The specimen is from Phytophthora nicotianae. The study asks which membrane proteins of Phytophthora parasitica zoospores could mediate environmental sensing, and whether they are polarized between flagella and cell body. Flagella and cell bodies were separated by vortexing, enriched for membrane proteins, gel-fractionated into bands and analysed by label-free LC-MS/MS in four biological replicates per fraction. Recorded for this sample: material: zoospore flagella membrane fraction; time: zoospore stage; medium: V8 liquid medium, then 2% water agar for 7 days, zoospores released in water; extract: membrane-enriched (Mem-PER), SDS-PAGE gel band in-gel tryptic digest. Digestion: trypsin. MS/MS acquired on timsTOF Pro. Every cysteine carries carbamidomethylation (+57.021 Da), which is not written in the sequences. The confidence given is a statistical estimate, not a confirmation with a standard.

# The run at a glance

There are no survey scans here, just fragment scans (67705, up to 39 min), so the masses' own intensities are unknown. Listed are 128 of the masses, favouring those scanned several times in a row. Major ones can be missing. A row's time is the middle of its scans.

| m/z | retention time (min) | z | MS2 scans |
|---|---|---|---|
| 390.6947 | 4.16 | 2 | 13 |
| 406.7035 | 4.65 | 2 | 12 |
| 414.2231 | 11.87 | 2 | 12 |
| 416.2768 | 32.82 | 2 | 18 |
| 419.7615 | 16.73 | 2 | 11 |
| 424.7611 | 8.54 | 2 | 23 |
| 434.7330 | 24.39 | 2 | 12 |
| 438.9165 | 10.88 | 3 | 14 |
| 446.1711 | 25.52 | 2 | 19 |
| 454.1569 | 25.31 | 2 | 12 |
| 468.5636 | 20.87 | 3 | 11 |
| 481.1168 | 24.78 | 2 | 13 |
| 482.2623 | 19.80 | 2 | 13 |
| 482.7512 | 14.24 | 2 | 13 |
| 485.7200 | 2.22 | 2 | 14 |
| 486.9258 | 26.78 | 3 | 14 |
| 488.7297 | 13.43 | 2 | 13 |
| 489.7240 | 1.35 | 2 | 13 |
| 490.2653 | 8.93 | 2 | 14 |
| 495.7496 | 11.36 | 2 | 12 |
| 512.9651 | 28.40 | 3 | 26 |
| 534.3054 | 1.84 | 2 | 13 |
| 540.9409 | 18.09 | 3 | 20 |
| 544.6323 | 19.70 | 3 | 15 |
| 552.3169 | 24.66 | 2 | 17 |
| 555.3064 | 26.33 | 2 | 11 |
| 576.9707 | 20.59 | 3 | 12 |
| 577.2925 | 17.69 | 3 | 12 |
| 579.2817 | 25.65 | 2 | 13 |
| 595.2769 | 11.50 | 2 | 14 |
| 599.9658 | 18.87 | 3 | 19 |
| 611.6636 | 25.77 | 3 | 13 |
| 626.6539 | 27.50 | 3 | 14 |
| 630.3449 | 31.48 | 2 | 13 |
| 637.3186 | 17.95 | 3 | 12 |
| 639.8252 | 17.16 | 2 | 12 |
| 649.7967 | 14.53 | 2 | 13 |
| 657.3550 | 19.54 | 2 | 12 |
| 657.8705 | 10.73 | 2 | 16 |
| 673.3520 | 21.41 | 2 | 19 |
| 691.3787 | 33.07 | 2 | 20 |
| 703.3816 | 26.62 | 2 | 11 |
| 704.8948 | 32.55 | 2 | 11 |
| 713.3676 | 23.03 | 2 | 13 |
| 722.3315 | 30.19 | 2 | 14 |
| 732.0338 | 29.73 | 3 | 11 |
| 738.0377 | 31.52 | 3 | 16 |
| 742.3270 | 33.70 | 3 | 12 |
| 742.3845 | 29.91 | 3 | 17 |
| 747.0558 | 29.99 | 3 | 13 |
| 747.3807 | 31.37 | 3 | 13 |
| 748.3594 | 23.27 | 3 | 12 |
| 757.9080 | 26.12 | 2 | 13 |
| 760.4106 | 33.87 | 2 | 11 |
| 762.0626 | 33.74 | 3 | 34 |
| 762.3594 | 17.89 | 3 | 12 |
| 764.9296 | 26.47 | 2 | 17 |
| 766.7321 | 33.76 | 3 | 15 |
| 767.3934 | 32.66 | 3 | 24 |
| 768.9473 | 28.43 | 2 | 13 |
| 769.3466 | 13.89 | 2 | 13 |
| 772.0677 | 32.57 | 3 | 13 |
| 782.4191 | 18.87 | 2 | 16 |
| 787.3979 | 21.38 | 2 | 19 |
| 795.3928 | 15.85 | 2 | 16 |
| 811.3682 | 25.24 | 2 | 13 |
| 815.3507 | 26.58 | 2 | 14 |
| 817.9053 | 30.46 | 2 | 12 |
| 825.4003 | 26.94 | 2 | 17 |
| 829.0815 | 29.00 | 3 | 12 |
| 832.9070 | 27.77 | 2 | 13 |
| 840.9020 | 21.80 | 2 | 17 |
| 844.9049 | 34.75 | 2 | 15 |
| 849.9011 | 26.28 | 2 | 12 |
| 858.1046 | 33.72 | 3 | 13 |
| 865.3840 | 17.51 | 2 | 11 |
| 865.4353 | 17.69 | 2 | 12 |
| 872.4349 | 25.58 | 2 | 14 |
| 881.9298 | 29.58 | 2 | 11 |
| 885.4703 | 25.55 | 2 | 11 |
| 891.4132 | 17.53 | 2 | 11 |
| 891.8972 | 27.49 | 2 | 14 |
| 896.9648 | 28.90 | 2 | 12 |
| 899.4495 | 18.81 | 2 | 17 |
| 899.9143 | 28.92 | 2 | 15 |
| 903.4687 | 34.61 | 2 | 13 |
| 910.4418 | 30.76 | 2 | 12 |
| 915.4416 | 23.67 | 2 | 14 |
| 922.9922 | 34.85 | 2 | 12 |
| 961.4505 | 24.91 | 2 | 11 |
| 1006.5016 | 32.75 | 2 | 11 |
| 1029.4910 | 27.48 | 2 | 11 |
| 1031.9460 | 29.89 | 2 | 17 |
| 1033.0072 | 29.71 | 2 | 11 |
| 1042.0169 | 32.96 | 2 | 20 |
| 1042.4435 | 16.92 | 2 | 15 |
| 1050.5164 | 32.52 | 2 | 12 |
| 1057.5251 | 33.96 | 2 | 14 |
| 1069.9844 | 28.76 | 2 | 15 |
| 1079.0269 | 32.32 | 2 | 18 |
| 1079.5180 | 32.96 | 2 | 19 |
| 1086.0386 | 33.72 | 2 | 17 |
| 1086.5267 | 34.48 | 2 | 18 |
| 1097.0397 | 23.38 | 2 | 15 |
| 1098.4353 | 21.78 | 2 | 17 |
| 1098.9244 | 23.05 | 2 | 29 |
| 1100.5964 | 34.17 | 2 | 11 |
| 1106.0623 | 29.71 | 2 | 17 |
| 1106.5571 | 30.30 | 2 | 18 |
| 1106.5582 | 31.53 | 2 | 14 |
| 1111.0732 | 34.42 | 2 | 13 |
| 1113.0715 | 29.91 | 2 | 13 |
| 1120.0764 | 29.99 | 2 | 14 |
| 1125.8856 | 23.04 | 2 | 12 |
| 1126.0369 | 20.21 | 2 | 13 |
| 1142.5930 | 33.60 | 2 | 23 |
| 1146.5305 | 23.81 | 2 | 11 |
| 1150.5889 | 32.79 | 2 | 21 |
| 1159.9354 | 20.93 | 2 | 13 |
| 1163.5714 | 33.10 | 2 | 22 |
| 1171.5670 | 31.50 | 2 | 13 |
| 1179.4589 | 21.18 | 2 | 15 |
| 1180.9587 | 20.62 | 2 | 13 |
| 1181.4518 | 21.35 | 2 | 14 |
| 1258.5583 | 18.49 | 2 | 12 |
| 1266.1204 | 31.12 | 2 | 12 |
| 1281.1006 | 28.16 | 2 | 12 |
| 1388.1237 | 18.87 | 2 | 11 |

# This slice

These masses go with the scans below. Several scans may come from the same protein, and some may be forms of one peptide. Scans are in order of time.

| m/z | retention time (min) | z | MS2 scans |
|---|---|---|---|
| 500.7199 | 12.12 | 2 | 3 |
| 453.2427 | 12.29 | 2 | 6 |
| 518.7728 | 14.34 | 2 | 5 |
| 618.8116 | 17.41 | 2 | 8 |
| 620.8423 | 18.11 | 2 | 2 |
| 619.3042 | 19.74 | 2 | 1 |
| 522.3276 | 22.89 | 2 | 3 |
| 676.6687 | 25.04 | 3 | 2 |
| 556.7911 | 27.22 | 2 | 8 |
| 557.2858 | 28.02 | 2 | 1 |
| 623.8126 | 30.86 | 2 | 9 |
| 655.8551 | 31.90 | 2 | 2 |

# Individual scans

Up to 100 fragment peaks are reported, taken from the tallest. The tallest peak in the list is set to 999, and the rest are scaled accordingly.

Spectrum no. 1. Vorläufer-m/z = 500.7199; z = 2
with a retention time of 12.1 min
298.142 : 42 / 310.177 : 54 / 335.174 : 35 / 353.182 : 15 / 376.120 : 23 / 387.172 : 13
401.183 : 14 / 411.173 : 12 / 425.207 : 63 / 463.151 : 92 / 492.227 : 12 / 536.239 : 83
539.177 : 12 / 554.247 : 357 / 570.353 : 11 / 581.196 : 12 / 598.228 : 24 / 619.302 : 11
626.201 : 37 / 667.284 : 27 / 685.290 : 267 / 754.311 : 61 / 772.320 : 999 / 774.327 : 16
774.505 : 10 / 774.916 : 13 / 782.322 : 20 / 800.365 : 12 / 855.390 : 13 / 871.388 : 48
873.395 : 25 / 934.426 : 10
What each peak is: 310.177 is y2 | 425.207 is y3 | 554.247 is y4 | 685.290 is y5 | 772.320 is y6 | 871.388 is y7 | 536.239 is y4-H2O | 667.284 is y5-H2O | 754.311 is y6-H2O | 298.142 is b3-H2O | 376.120 is internal MED | 463.151 is internal SMED
ID: EVSMEDYK (high, 99%)
Source protein: Glutathione peroxidase (L917_00117, W2M4D6)

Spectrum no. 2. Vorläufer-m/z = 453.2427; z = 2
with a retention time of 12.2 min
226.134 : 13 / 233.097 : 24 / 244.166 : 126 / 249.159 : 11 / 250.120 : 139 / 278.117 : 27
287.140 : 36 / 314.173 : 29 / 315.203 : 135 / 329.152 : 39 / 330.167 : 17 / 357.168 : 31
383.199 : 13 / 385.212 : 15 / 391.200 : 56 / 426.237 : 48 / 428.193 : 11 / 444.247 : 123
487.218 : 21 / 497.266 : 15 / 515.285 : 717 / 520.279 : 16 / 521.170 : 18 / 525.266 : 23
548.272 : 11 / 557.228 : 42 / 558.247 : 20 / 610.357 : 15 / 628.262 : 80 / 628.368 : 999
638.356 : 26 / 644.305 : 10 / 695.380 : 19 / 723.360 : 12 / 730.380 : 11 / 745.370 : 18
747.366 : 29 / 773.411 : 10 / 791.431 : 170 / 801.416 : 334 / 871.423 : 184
What each peak is: 244.166 is y2 | 315.203 is y3 | 444.247 is y4 | 515.285 is y5 | 628.368 is y6 | 791.431 is y7 | 278.117 is b2 | 391.200 is b3 | 426.237 is y4-H2O | 610.357 is y6-H2O | 644.305 is b6-H2O | 250.120 is a2 | 314.173 is internal LAE | 385.212 is internal LAEA
ID: NYLAEAPK (high, 99%)
Source protein: Glutathione peroxidase (L917_00117, W2M4D6)

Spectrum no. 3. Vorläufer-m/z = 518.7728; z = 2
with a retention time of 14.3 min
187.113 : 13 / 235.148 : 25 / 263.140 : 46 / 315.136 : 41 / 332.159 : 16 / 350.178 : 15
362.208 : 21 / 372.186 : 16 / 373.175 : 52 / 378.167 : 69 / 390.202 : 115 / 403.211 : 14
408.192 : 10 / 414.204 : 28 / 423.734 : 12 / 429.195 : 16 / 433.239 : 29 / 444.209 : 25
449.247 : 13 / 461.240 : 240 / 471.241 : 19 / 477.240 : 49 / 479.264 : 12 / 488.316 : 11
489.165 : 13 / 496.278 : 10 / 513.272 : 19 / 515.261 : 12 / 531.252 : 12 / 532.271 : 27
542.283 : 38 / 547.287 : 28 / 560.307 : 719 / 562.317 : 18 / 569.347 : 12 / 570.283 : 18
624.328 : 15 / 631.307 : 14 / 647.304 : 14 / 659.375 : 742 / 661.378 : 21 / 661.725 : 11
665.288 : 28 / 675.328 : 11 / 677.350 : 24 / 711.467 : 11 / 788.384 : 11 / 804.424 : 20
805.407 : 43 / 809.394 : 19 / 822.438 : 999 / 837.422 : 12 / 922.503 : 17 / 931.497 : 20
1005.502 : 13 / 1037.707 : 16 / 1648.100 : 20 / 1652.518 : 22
What each peak is: 390.202 is y3 | 461.240 is y4 | 560.307 is y5 | 659.375 is y6 | 822.438 is y7 | 378.167 is b3 | 477.240 is b4 | 372.186 is y3-H2O | 373.175 is y3-NH3 | 444.209 is y4-NH3 | 804.424 is y7-H2O | 805.407 is y7-NH3 | 403.211 is y7-NH3++ | 350.178 is a3 | 263.140 is internal VY | 362.208 is internal VYV | 414.204 is internal VANE
ID: DVYVVANEK (high, 99%)
Source protein: Glutathione peroxidase (L917_00117, W2M4D6)

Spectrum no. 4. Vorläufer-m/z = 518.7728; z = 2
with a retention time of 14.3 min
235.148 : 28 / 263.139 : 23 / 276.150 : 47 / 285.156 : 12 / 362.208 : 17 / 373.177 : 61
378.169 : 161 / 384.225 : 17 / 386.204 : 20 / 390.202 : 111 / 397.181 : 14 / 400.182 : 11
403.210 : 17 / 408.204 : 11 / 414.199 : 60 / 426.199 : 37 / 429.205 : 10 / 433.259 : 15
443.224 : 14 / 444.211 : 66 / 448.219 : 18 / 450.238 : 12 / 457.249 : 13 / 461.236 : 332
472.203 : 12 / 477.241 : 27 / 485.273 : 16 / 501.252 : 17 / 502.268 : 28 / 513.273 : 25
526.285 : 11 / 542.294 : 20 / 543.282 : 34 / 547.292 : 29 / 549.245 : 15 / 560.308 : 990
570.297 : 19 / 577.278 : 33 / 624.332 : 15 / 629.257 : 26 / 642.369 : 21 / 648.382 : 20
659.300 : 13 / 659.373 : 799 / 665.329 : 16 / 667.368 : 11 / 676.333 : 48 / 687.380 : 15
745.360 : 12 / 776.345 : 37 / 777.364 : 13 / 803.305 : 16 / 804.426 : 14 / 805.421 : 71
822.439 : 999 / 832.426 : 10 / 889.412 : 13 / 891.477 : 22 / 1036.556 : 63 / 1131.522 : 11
Same precursor as scan 3 and at about the same time. Shared peaks include that scan's b3, b4, y3, y4, y5, y6 and y7.
What each peak is: 276.150 is y2 | 390.202 is y3 | 461.236 is y4 | 560.308 is y5 | 659.373 is y6 | 822.439 is y7 | 378.169 is b3 | 477.241 is b4 | 373.177 is y3-NH3 | 443.224 is y4-H2O | 444.211 is y4-NH3 | 542.294 is y5-H2O | 543.282 is y5-NH3 | 804.426 is y7-H2O | 805.421 is y7-NH3 | 403.210 is y7-NH3++ | 263.139 is internal VY | 285.156 is internal VAN | 362.208 is internal VYV | 384.225 is internal VVAN | 414.199 is internal VANE
ID: DVYVVANEK (high, 99%)
Source protein: Glutathione peroxidase (L917_00117, W2M4D6)

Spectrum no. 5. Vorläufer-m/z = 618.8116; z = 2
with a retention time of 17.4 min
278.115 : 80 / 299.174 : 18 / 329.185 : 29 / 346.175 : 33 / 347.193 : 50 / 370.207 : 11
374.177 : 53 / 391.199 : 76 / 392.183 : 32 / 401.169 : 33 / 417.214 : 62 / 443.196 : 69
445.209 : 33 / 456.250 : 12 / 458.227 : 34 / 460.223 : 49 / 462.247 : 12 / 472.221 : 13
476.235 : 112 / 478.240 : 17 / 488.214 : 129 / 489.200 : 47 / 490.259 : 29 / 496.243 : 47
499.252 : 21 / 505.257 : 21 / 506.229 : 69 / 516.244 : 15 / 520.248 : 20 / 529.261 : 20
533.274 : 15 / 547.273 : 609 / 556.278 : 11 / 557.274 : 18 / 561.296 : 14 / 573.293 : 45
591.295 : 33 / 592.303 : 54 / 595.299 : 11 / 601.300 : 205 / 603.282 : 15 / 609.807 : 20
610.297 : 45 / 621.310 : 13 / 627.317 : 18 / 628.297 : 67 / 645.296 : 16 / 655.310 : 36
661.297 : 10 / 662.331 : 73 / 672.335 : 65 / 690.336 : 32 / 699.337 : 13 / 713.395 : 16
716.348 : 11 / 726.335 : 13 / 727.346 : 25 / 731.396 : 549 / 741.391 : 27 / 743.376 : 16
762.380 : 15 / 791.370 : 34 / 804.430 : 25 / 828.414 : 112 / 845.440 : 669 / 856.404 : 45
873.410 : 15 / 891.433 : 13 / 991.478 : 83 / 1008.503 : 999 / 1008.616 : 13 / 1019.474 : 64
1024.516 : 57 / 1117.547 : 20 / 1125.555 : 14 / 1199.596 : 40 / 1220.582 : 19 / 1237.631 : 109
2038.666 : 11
What each peak is: 347.193 is y3 | 476.235 is y4 | 547.273 is y5 | 731.396 is y7 | 845.440 is y8 | 1008.503 is y9 | 392.183 is b3 | 506.229 is b4 | 1019.474 is b9 | 329.185 is y3-H2O | 458.227 is y4-H2O | 529.261 is y5-H2O | 713.395 is y7-H2O | 828.414 is y8-NH3 | 991.478 is y9-NH3 | 496.243 is y9-NH3++ | 374.177 is b3-H2O | 488.214 is b4-H2O | 489.200 is b4-NH3 | 601.300 is b5-H2O | 672.335 is b6-H2O | 743.376 is b7-H2O | 873.410 is b8-NH3 | 609.807 is p-H2O++ | 610.297 is p-NH3++ | 278.115 is internal YN | 299.174 is internal NLA | 370.207 is internal NLAA | 391.199 is internal YNL | 401.169 is internal AAEE
ID: EVYNLAAEEAK (high, 99%)
Source protein: Glutathione peroxidase (L917_00117, W2M4D6)

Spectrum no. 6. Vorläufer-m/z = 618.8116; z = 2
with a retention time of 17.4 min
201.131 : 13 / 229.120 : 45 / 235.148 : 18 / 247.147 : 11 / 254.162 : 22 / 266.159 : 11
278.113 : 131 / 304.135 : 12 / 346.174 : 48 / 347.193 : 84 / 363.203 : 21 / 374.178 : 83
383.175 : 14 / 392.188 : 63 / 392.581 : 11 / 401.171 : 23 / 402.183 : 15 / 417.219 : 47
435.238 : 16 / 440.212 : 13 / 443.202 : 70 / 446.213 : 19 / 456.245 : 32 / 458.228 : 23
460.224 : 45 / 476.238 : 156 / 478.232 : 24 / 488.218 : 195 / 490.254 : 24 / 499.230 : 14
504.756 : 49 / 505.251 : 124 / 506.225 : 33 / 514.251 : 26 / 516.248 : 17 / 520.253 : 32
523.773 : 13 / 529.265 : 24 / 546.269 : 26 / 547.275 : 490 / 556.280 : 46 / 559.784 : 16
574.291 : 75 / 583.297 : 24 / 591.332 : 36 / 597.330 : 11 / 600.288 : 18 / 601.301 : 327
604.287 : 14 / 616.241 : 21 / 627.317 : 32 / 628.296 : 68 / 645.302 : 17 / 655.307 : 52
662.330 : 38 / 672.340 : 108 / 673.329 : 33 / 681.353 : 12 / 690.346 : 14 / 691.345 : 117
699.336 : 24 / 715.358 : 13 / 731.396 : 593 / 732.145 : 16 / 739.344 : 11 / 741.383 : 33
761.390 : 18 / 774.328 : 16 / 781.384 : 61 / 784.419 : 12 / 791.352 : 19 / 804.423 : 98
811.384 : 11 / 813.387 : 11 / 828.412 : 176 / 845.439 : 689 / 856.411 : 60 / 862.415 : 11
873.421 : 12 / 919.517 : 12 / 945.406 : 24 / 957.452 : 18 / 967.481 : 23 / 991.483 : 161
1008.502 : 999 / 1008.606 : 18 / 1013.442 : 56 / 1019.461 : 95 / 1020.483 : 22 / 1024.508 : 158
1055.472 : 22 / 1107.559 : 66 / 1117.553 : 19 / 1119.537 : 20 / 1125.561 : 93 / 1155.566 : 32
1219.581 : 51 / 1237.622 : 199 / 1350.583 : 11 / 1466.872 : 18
The same precursor as scan 5 and at about the same time. Recurring here: that scan's b4, b9, y3, y4, y5, y7, y8 and y9.
What each peak is: 347.193 is y3 | 476.238 is y4 | 547.275 is y5 | 731.396 is y7 | 845.439 is y8 | 1008.502 is y9 | 504.756 is y9++ | 1107.559 is y10 | 229.120 is b2 | 392.188 is b3 | 506.225 is b4 | 690.346 is b6 | 761.390 is b7 | 1019.461 is b9 | 458.228 is y4-H2O | 529.265 is y5-H2O | 828.412 is y8-NH3 | 991.483 is y9-NH3 | 374.178 is b3-H2O | 488.218 is b4-H2O | 601.301 is b5-H2O | 672.340 is b6-H2O | 673.329 is b6-NH3 | 478.232 is a4 | 278.113 is internal YN | 401.171 is internal AAEE
ID: EVYNLAAEEAK (high, 99%)
Source protein: Glutathione peroxidase (L917_00117, W2M4D6)

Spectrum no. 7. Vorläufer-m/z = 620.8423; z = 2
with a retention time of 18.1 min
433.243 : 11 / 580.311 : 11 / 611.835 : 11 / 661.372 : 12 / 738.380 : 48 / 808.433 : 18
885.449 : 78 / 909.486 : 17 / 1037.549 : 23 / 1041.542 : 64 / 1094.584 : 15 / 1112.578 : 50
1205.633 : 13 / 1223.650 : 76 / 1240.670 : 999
What each peak is: 433.243 is y4 | 580.311 is y5 | 738.380 is y7 | 885.449 is y8 | 1041.542 is y10 | 1112.578 is y11 | 661.372 is b7 | 808.433 is b8 | 909.486 is b9 | 1037.549 is b10 | 611.835 is p-H2O++ | 1240.670 is p
ID: KAGVFSAFTQGK (high, 99%)
Source protein: Glutathione peroxidase (L917_00117, W2M4D6)

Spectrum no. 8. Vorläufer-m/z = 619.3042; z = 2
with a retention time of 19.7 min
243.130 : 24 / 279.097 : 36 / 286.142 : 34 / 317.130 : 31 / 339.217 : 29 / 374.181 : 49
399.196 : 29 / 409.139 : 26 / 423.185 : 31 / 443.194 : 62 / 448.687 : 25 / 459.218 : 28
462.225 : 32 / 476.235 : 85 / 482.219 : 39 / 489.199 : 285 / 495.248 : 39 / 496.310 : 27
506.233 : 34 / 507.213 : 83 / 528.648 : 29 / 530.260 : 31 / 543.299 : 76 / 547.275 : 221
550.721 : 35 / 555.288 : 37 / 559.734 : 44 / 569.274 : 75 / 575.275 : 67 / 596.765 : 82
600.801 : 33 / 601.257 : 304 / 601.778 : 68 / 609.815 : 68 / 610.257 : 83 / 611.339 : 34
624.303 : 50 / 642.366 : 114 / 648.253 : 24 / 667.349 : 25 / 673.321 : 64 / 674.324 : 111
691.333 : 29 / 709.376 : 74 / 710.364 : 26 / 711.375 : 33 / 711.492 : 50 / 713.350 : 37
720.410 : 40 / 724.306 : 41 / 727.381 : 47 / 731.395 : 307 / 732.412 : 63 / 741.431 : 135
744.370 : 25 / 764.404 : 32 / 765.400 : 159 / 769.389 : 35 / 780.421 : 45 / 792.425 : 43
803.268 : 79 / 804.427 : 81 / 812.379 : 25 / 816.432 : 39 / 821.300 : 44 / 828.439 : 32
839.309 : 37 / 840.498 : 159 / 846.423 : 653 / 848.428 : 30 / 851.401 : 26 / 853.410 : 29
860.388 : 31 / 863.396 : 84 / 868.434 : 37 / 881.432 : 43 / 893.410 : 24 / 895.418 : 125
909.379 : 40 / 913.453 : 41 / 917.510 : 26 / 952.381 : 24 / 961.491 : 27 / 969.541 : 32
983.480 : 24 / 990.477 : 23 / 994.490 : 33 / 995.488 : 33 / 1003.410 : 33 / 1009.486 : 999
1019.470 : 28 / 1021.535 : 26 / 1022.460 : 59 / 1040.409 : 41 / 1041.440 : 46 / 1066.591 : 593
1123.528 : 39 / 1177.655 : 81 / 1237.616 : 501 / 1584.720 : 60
Relative to scan 5, this peptide measures about 0.99 Da heavier. The peaks in common include scan 5's y4, y5 and y7. Shifted by that mass: that scan's b4 to 507.213, y8 to 846.423, y9 to 1009.486.
What each peak is: 476.235 is y4 | 547.275 is y5 | 731.395 is y7 | 846.423 is y8 | 1009.486 is y9 | 507.213 is b4 | 691.333 is b6 | 489.199 is b4-H2O | 673.321 is b6-H2O
ID: EVYN[Deamidated]LAAEEAK (high, 99%)
Source protein: Glutathione peroxidase (L917_00117, W2M4D6)

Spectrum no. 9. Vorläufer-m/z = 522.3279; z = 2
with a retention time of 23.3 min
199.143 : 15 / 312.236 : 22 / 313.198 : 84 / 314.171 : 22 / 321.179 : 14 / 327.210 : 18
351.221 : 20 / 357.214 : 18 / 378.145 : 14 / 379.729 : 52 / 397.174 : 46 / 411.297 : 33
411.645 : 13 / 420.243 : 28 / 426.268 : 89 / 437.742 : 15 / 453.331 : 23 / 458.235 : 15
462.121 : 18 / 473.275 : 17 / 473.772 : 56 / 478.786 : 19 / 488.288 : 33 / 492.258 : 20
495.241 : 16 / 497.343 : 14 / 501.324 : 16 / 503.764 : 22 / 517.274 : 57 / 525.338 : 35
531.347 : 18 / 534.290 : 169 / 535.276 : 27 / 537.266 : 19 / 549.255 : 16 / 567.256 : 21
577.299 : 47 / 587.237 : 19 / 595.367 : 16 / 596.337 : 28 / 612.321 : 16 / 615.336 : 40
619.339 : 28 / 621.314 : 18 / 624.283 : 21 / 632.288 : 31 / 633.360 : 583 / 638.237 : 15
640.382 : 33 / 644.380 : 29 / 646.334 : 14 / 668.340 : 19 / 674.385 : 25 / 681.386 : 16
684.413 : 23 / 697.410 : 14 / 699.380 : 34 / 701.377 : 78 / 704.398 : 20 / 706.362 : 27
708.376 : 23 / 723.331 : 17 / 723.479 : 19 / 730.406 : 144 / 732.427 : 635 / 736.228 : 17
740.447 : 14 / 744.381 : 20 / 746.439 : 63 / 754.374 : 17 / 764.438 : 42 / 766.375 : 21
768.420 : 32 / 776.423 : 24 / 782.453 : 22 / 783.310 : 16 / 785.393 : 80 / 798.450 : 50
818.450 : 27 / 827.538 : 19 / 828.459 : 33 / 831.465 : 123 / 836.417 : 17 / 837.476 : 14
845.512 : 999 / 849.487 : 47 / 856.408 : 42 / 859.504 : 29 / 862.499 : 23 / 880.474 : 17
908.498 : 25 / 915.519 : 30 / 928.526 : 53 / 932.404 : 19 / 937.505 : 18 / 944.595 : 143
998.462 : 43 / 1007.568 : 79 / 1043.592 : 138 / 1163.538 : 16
What each peak is: 321.179 is y3 | 420.243 is y4 | 534.290 is y5 | 633.360 is y6 | 732.427 is y7 | 845.512 is y8 | 199.143 is b2 | 411.297 is b4 | 723.479 is b7
ID: VVLVVNVSSK (high, 99%)
Source protein: Glutathione peroxidase (L917_00117, W2M4D6)

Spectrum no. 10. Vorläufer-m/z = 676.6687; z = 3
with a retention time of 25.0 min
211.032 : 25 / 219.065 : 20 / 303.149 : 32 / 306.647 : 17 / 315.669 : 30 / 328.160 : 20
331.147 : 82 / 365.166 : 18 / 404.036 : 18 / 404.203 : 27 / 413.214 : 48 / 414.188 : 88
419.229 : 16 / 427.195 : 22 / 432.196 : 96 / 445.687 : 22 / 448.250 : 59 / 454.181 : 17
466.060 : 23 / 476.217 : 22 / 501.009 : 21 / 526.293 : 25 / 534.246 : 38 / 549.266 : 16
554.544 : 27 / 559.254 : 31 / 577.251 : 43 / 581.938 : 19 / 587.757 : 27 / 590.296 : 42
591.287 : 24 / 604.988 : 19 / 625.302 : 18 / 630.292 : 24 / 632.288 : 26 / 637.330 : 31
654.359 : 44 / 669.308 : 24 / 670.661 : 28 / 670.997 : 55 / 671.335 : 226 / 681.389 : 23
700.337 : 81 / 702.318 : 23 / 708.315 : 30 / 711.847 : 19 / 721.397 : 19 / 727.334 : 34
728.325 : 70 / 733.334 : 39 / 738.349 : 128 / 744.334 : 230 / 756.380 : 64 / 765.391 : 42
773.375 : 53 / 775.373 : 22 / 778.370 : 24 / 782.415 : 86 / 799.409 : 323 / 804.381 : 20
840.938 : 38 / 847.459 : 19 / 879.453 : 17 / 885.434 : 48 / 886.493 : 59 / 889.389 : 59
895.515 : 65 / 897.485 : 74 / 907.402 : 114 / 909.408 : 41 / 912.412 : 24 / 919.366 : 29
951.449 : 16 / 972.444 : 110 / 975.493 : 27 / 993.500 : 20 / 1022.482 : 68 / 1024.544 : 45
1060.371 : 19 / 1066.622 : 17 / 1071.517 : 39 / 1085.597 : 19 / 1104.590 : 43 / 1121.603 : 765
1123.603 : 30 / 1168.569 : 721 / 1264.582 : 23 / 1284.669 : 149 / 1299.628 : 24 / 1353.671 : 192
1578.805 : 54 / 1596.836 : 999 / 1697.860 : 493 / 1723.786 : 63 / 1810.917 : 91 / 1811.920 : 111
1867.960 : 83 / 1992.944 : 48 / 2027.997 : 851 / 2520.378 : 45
What each peak is: 413.214 is y3 | 526.293 is y4 | 654.359 is y5 | 782.415 is y6 | 895.515 is y7 | 448.250 is y7++ | 1024.544 is y8 | 1121.603 is y9 | 1284.669 is y10 | 1697.860 is y14 | 1810.917 is y15 | 1867.960 is y16 | 331.147 is b3 | 432.196 is b4 | 630.292 is b6 | 744.334 is b7 | 907.402 is b8 | 637.330 is y5-NH3 | 765.391 is y6-NH3 | 1104.590 is y9-NH3 | 1578.805 is y13-H2O | 414.188 is b4-H2O | 889.389 is b8-H2O | 303.149 is a3 | 670.661 is p-H2O+++ | 670.997 is p-NH3+++ | 2027.997 is p | 476.217 is internal PTNY | 1811.920 is y15 iso1
ID: CGLTPTNYPELQQLHEK (high, 99%)
Source protein: Glutathione peroxidase (L917_00117, W2M4D6)

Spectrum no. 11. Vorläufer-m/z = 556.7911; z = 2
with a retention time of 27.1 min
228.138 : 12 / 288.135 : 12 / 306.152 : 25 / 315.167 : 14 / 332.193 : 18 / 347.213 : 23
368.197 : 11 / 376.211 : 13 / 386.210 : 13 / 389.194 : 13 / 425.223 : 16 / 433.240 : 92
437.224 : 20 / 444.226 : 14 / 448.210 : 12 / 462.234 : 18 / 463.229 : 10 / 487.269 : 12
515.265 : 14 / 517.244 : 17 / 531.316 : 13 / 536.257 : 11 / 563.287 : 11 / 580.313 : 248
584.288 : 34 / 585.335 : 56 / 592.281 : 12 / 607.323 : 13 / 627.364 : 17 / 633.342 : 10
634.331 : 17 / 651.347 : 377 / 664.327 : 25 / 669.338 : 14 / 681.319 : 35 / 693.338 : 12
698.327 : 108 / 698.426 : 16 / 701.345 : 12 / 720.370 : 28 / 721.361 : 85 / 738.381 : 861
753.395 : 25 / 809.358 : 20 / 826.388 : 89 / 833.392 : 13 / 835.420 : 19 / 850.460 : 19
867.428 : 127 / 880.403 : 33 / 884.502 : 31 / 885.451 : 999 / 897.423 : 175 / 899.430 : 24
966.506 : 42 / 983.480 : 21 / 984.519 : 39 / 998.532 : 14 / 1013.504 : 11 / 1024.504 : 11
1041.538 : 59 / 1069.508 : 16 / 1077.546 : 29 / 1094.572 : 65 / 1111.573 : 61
Against scan 7, the neutral mass is about 128.10 Da lighter. Shared peaks include that scan's y4, y5, y7, y8 and y10.
What each peak is: 332.193 is y3 | 433.240 is y4 | 580.313 is y5 | 651.347 is y6 | 738.381 is y7 | 885.451 is y8 | 984.519 is y9 | 1041.538 is y10 | 228.138 is b3 | 462.234 is b5 | 315.167 is y3-NH3 | 563.287 is y5-NH3 | 633.342 is y6-H2O | 634.331 is y6-NH3 | 720.370 is y7-H2O | 721.361 is y7-NH3 | 867.428 is y8-H2O | 966.506 is y9-H2O | 1024.504 is y10-NH3 | 444.226 is b5-H2O | 515.265 is b6-H2O
ID: AGVFSAFTQGK (high, 99%)
Source protein: Glutathione peroxidase (L917_00117, W2M4D6)

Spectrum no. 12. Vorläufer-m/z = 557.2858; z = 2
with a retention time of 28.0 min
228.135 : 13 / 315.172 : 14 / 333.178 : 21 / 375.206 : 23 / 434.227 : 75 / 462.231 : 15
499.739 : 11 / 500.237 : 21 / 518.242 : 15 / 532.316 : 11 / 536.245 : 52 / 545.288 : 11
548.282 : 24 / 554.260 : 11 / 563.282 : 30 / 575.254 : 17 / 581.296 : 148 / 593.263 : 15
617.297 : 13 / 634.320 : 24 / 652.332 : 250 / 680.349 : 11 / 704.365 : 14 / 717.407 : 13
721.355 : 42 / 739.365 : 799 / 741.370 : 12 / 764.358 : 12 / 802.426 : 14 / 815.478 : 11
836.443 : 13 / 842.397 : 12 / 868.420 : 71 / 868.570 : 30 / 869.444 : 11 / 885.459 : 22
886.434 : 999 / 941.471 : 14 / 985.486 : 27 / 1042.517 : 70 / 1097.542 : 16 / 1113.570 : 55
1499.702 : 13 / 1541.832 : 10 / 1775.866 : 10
Compared with scan 11, the neutral mass is about 0.99 Da heavier. The peaks in common include scan 11's b3 and b5. Shifted by that mass: that scan's y3 to 333.178, y4 to 434.227, y5 to 581.296, y6 to 652.332, y7 to 739.365.
What each peak is: 333.178 is y3 | 434.227 is y4 | 581.296 is y5 | 652.332 is y6 | 739.365 is y7 | 886.434 is y8 | 1042.517 is y10 | 228.135 is b3 | 375.206 is b4 | 462.231 is b5 | 680.349 is b7 | 563.282 is y5-H2O | 634.320 is y6-H2O | 721.355 is y7-H2O | 868.420 is y8-H2O | 548.282 is p-H2O++
ID: AGVFSAFTQ[Deamidated]GK (high, 98%)
Source protein: Glutathione peroxidase (L917_00117, W2M4D6)

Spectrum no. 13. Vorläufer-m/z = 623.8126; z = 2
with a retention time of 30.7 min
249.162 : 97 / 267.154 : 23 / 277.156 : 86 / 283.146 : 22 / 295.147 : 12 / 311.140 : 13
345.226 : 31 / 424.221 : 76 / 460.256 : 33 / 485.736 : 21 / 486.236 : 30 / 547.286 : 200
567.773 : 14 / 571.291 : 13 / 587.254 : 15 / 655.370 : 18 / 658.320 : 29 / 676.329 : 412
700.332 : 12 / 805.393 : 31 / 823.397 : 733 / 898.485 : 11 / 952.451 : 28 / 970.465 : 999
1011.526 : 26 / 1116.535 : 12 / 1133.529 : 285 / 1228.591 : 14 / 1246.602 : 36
What each peak is: 345.226 is y3 | 460.256 is y4 | 547.286 is y5 | 676.329 is y6 | 823.397 is y7 | 970.465 is y8 | 485.736 is y8++ | 1133.529 is y9 | 277.156 is b2 | 424.221 is b3 | 571.291 is b4 | 700.332 is b5 | 658.320 is y6-H2O | 805.393 is y7-H2O | 952.451 is y8-H2O | 249.162 is a2 | 283.146 is internal YF-CO | 295.147 is internal FF | 311.140 is internal YF | 587.254 is internal YFFE
ID: IYFFESDVAR (high, 99%)
Source protein: Glutathione peroxidase (L917_00117, W2M4D6)

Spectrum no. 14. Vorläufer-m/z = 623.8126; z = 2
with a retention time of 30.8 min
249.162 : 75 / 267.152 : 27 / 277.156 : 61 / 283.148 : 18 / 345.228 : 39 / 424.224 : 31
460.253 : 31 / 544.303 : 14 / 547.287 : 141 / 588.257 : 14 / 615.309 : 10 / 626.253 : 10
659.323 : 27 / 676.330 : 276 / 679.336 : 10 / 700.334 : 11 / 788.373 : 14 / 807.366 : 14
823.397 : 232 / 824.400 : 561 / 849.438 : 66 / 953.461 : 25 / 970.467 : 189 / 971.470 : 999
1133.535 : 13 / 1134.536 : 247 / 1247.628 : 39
The same precursor as scan 13 and at about the same time. The peaks in common include that scan's b5, y3, y4, y5, y6, y7, y8 and y9.
What each peak is: 345.228 is y3 | 460.253 is y4 | 547.287 is y5 | 676.330 is y6 | 823.397 is y7 | 970.467 is y8 | 1133.535 is y9 | 277.156 is b2 | 424.224 is b3 | 700.334 is b5 | 249.162 is a2
ID: IYFFESDVAR (high, 99%)
Source protein: Glutathione peroxidase (L917_00117, W2M4D6)

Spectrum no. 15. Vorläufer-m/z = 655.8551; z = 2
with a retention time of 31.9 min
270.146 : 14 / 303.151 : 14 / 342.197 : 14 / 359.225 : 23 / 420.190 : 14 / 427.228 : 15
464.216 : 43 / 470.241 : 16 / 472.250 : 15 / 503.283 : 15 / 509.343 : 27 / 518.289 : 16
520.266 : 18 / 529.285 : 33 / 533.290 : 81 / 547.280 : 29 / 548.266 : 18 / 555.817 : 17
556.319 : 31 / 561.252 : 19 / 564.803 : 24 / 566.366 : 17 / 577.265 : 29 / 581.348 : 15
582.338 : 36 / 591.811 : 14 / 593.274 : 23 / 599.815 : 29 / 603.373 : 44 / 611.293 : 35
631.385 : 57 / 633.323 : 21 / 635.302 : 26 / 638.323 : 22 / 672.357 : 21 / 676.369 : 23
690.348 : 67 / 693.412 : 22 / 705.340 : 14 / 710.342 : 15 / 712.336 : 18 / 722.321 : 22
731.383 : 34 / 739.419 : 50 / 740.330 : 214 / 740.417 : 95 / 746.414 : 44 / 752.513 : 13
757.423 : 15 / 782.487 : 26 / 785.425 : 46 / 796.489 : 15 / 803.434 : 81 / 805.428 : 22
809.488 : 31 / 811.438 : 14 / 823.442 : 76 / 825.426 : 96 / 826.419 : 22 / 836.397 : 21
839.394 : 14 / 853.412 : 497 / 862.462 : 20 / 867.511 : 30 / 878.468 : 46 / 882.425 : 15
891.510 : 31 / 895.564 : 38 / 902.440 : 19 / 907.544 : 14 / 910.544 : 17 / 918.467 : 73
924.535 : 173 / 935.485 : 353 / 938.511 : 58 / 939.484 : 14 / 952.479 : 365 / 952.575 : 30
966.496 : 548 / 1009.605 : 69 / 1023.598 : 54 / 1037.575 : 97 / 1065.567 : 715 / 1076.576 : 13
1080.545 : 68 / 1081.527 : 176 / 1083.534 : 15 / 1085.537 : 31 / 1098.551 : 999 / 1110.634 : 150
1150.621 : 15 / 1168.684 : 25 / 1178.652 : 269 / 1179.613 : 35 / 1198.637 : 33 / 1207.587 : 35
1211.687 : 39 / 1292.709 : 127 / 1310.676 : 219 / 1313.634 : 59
What each peak is: 359.225 is y3 | 878.468 is y7 | 935.485 is y8 | 1098.551 is y9 | 548.266 is b5 | 676.369 is b6 | 823.442 is b7 | 952.479 is b8 | 1065.567 is b9 | 533.290 is b9++ | 1178.652 is b10 | 746.414 is y6-NH3 | 918.467 is y8-NH3 | 1080.545 is y9-H2O | 1081.527 is y9-NH3 | 1179.613 is y10-H2O | 805.428 is b7-H2O | 1037.575 is a9 | 464.216 is internal YGDK
ID: LVYGDKFELLN (high, 99%)
Source protein: Glutathione peroxidase (L917_00117, W2M4D6)

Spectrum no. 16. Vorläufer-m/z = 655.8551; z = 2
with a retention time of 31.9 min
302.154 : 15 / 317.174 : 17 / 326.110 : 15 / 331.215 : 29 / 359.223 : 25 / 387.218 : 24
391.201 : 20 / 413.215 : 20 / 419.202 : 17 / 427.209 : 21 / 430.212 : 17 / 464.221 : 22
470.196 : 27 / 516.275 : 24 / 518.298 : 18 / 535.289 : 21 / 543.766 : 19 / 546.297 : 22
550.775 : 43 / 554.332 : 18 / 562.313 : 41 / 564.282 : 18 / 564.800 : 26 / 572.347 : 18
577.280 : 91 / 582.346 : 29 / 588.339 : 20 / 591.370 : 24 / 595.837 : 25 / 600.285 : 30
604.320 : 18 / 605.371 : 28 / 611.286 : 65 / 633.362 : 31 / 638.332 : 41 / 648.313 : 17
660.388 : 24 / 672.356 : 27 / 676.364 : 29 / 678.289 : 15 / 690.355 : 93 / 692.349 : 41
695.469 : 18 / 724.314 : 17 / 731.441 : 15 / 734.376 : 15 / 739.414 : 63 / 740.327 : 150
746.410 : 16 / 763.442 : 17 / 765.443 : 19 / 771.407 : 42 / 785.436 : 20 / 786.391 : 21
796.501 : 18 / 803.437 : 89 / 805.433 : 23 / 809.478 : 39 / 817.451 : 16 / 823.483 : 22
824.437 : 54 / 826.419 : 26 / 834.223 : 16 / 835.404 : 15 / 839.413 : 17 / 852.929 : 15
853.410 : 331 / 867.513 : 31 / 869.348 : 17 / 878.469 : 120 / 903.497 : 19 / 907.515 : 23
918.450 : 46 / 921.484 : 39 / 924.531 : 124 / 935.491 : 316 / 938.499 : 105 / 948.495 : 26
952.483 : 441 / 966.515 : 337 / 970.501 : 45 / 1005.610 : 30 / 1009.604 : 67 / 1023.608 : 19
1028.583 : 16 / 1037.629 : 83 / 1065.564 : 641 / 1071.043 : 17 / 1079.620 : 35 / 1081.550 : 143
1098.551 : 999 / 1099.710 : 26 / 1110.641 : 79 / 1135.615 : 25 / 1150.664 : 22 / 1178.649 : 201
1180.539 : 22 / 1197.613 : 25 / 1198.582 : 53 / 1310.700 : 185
Same precursor as scan 15 and at about the same time. The peaks in common include that scan's b6, b8, b9, b10, y3, y7, y8 and y9.
What each peak is: 359.223 is y3 | 763.442 is y6 | 878.469 is y7 | 935.491 is y8 | 1098.551 is y9 | 1197.613 is y10 | 676.364 is b6 | 952.483 is b8 | 1065.564 is b9 | 1178.649 is b10 | 746.410 is y6-NH3 | 918.450 is y8-NH3 | 805.433 is b7-H2O | 1310.700 is p | 391.201 is internal DKF | 518.298 is internal KFEL
ID: LVYGDKFELLN (high, 99%)
Source protein: Glutathione peroxidase (L917_00117, W2M4D6)

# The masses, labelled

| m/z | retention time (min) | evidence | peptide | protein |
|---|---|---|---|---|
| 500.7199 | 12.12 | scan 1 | EVSMEDYK | Glutathione peroxidase (W2M4D6) |
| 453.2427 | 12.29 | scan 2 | NYLAEAPK | Glutathione peroxidase (W2M4D6) |
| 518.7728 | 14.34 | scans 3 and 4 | DVYVVANEK | Glutathione peroxidase (W2M4D6) |
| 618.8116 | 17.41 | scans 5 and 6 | EVYNLAAEEAK | Glutathione peroxidase (W2M4D6) |
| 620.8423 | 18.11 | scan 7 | KAGVFSAFTQGK | Glutathione peroxidase (W2M4D6) |
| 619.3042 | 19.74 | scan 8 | EVYN[Deamidated]LAAEEAK | Glutathione peroxidase (W2M4D6) |
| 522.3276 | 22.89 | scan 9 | VVLVVNVSSK | Glutathione peroxidase (W2M4D6) |
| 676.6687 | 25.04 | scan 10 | CGLTPTNYPELQQLHEK | Glutathione peroxidase (W2M4D6) |
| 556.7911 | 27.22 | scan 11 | AGVFSAFTQGK | Glutathione peroxidase (W2M4D6) |
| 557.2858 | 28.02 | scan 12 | AGVFSAFTQ[Deamidated]GK | Glutathione peroxidase (W2M4D6) |
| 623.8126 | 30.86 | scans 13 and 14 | IYFFESDVAR | Glutathione peroxidase (W2M4D6) |
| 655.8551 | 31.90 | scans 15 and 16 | LVYGDKFELLN | Glutathione peroxidase (W2M4D6) |

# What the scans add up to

- Scans 1, 2, 3, 4, 5, 6, 7, 8, 9, 10, 11, 12, 13, 14, 15 and 16: 10 peptides of Glutathione peroxidase (L917_00117, W2M4D6). These scans cover residues 190-197, 237-257, 261-270, 296-306, 329-339, 353-360 and 363-389 of its 561 residues.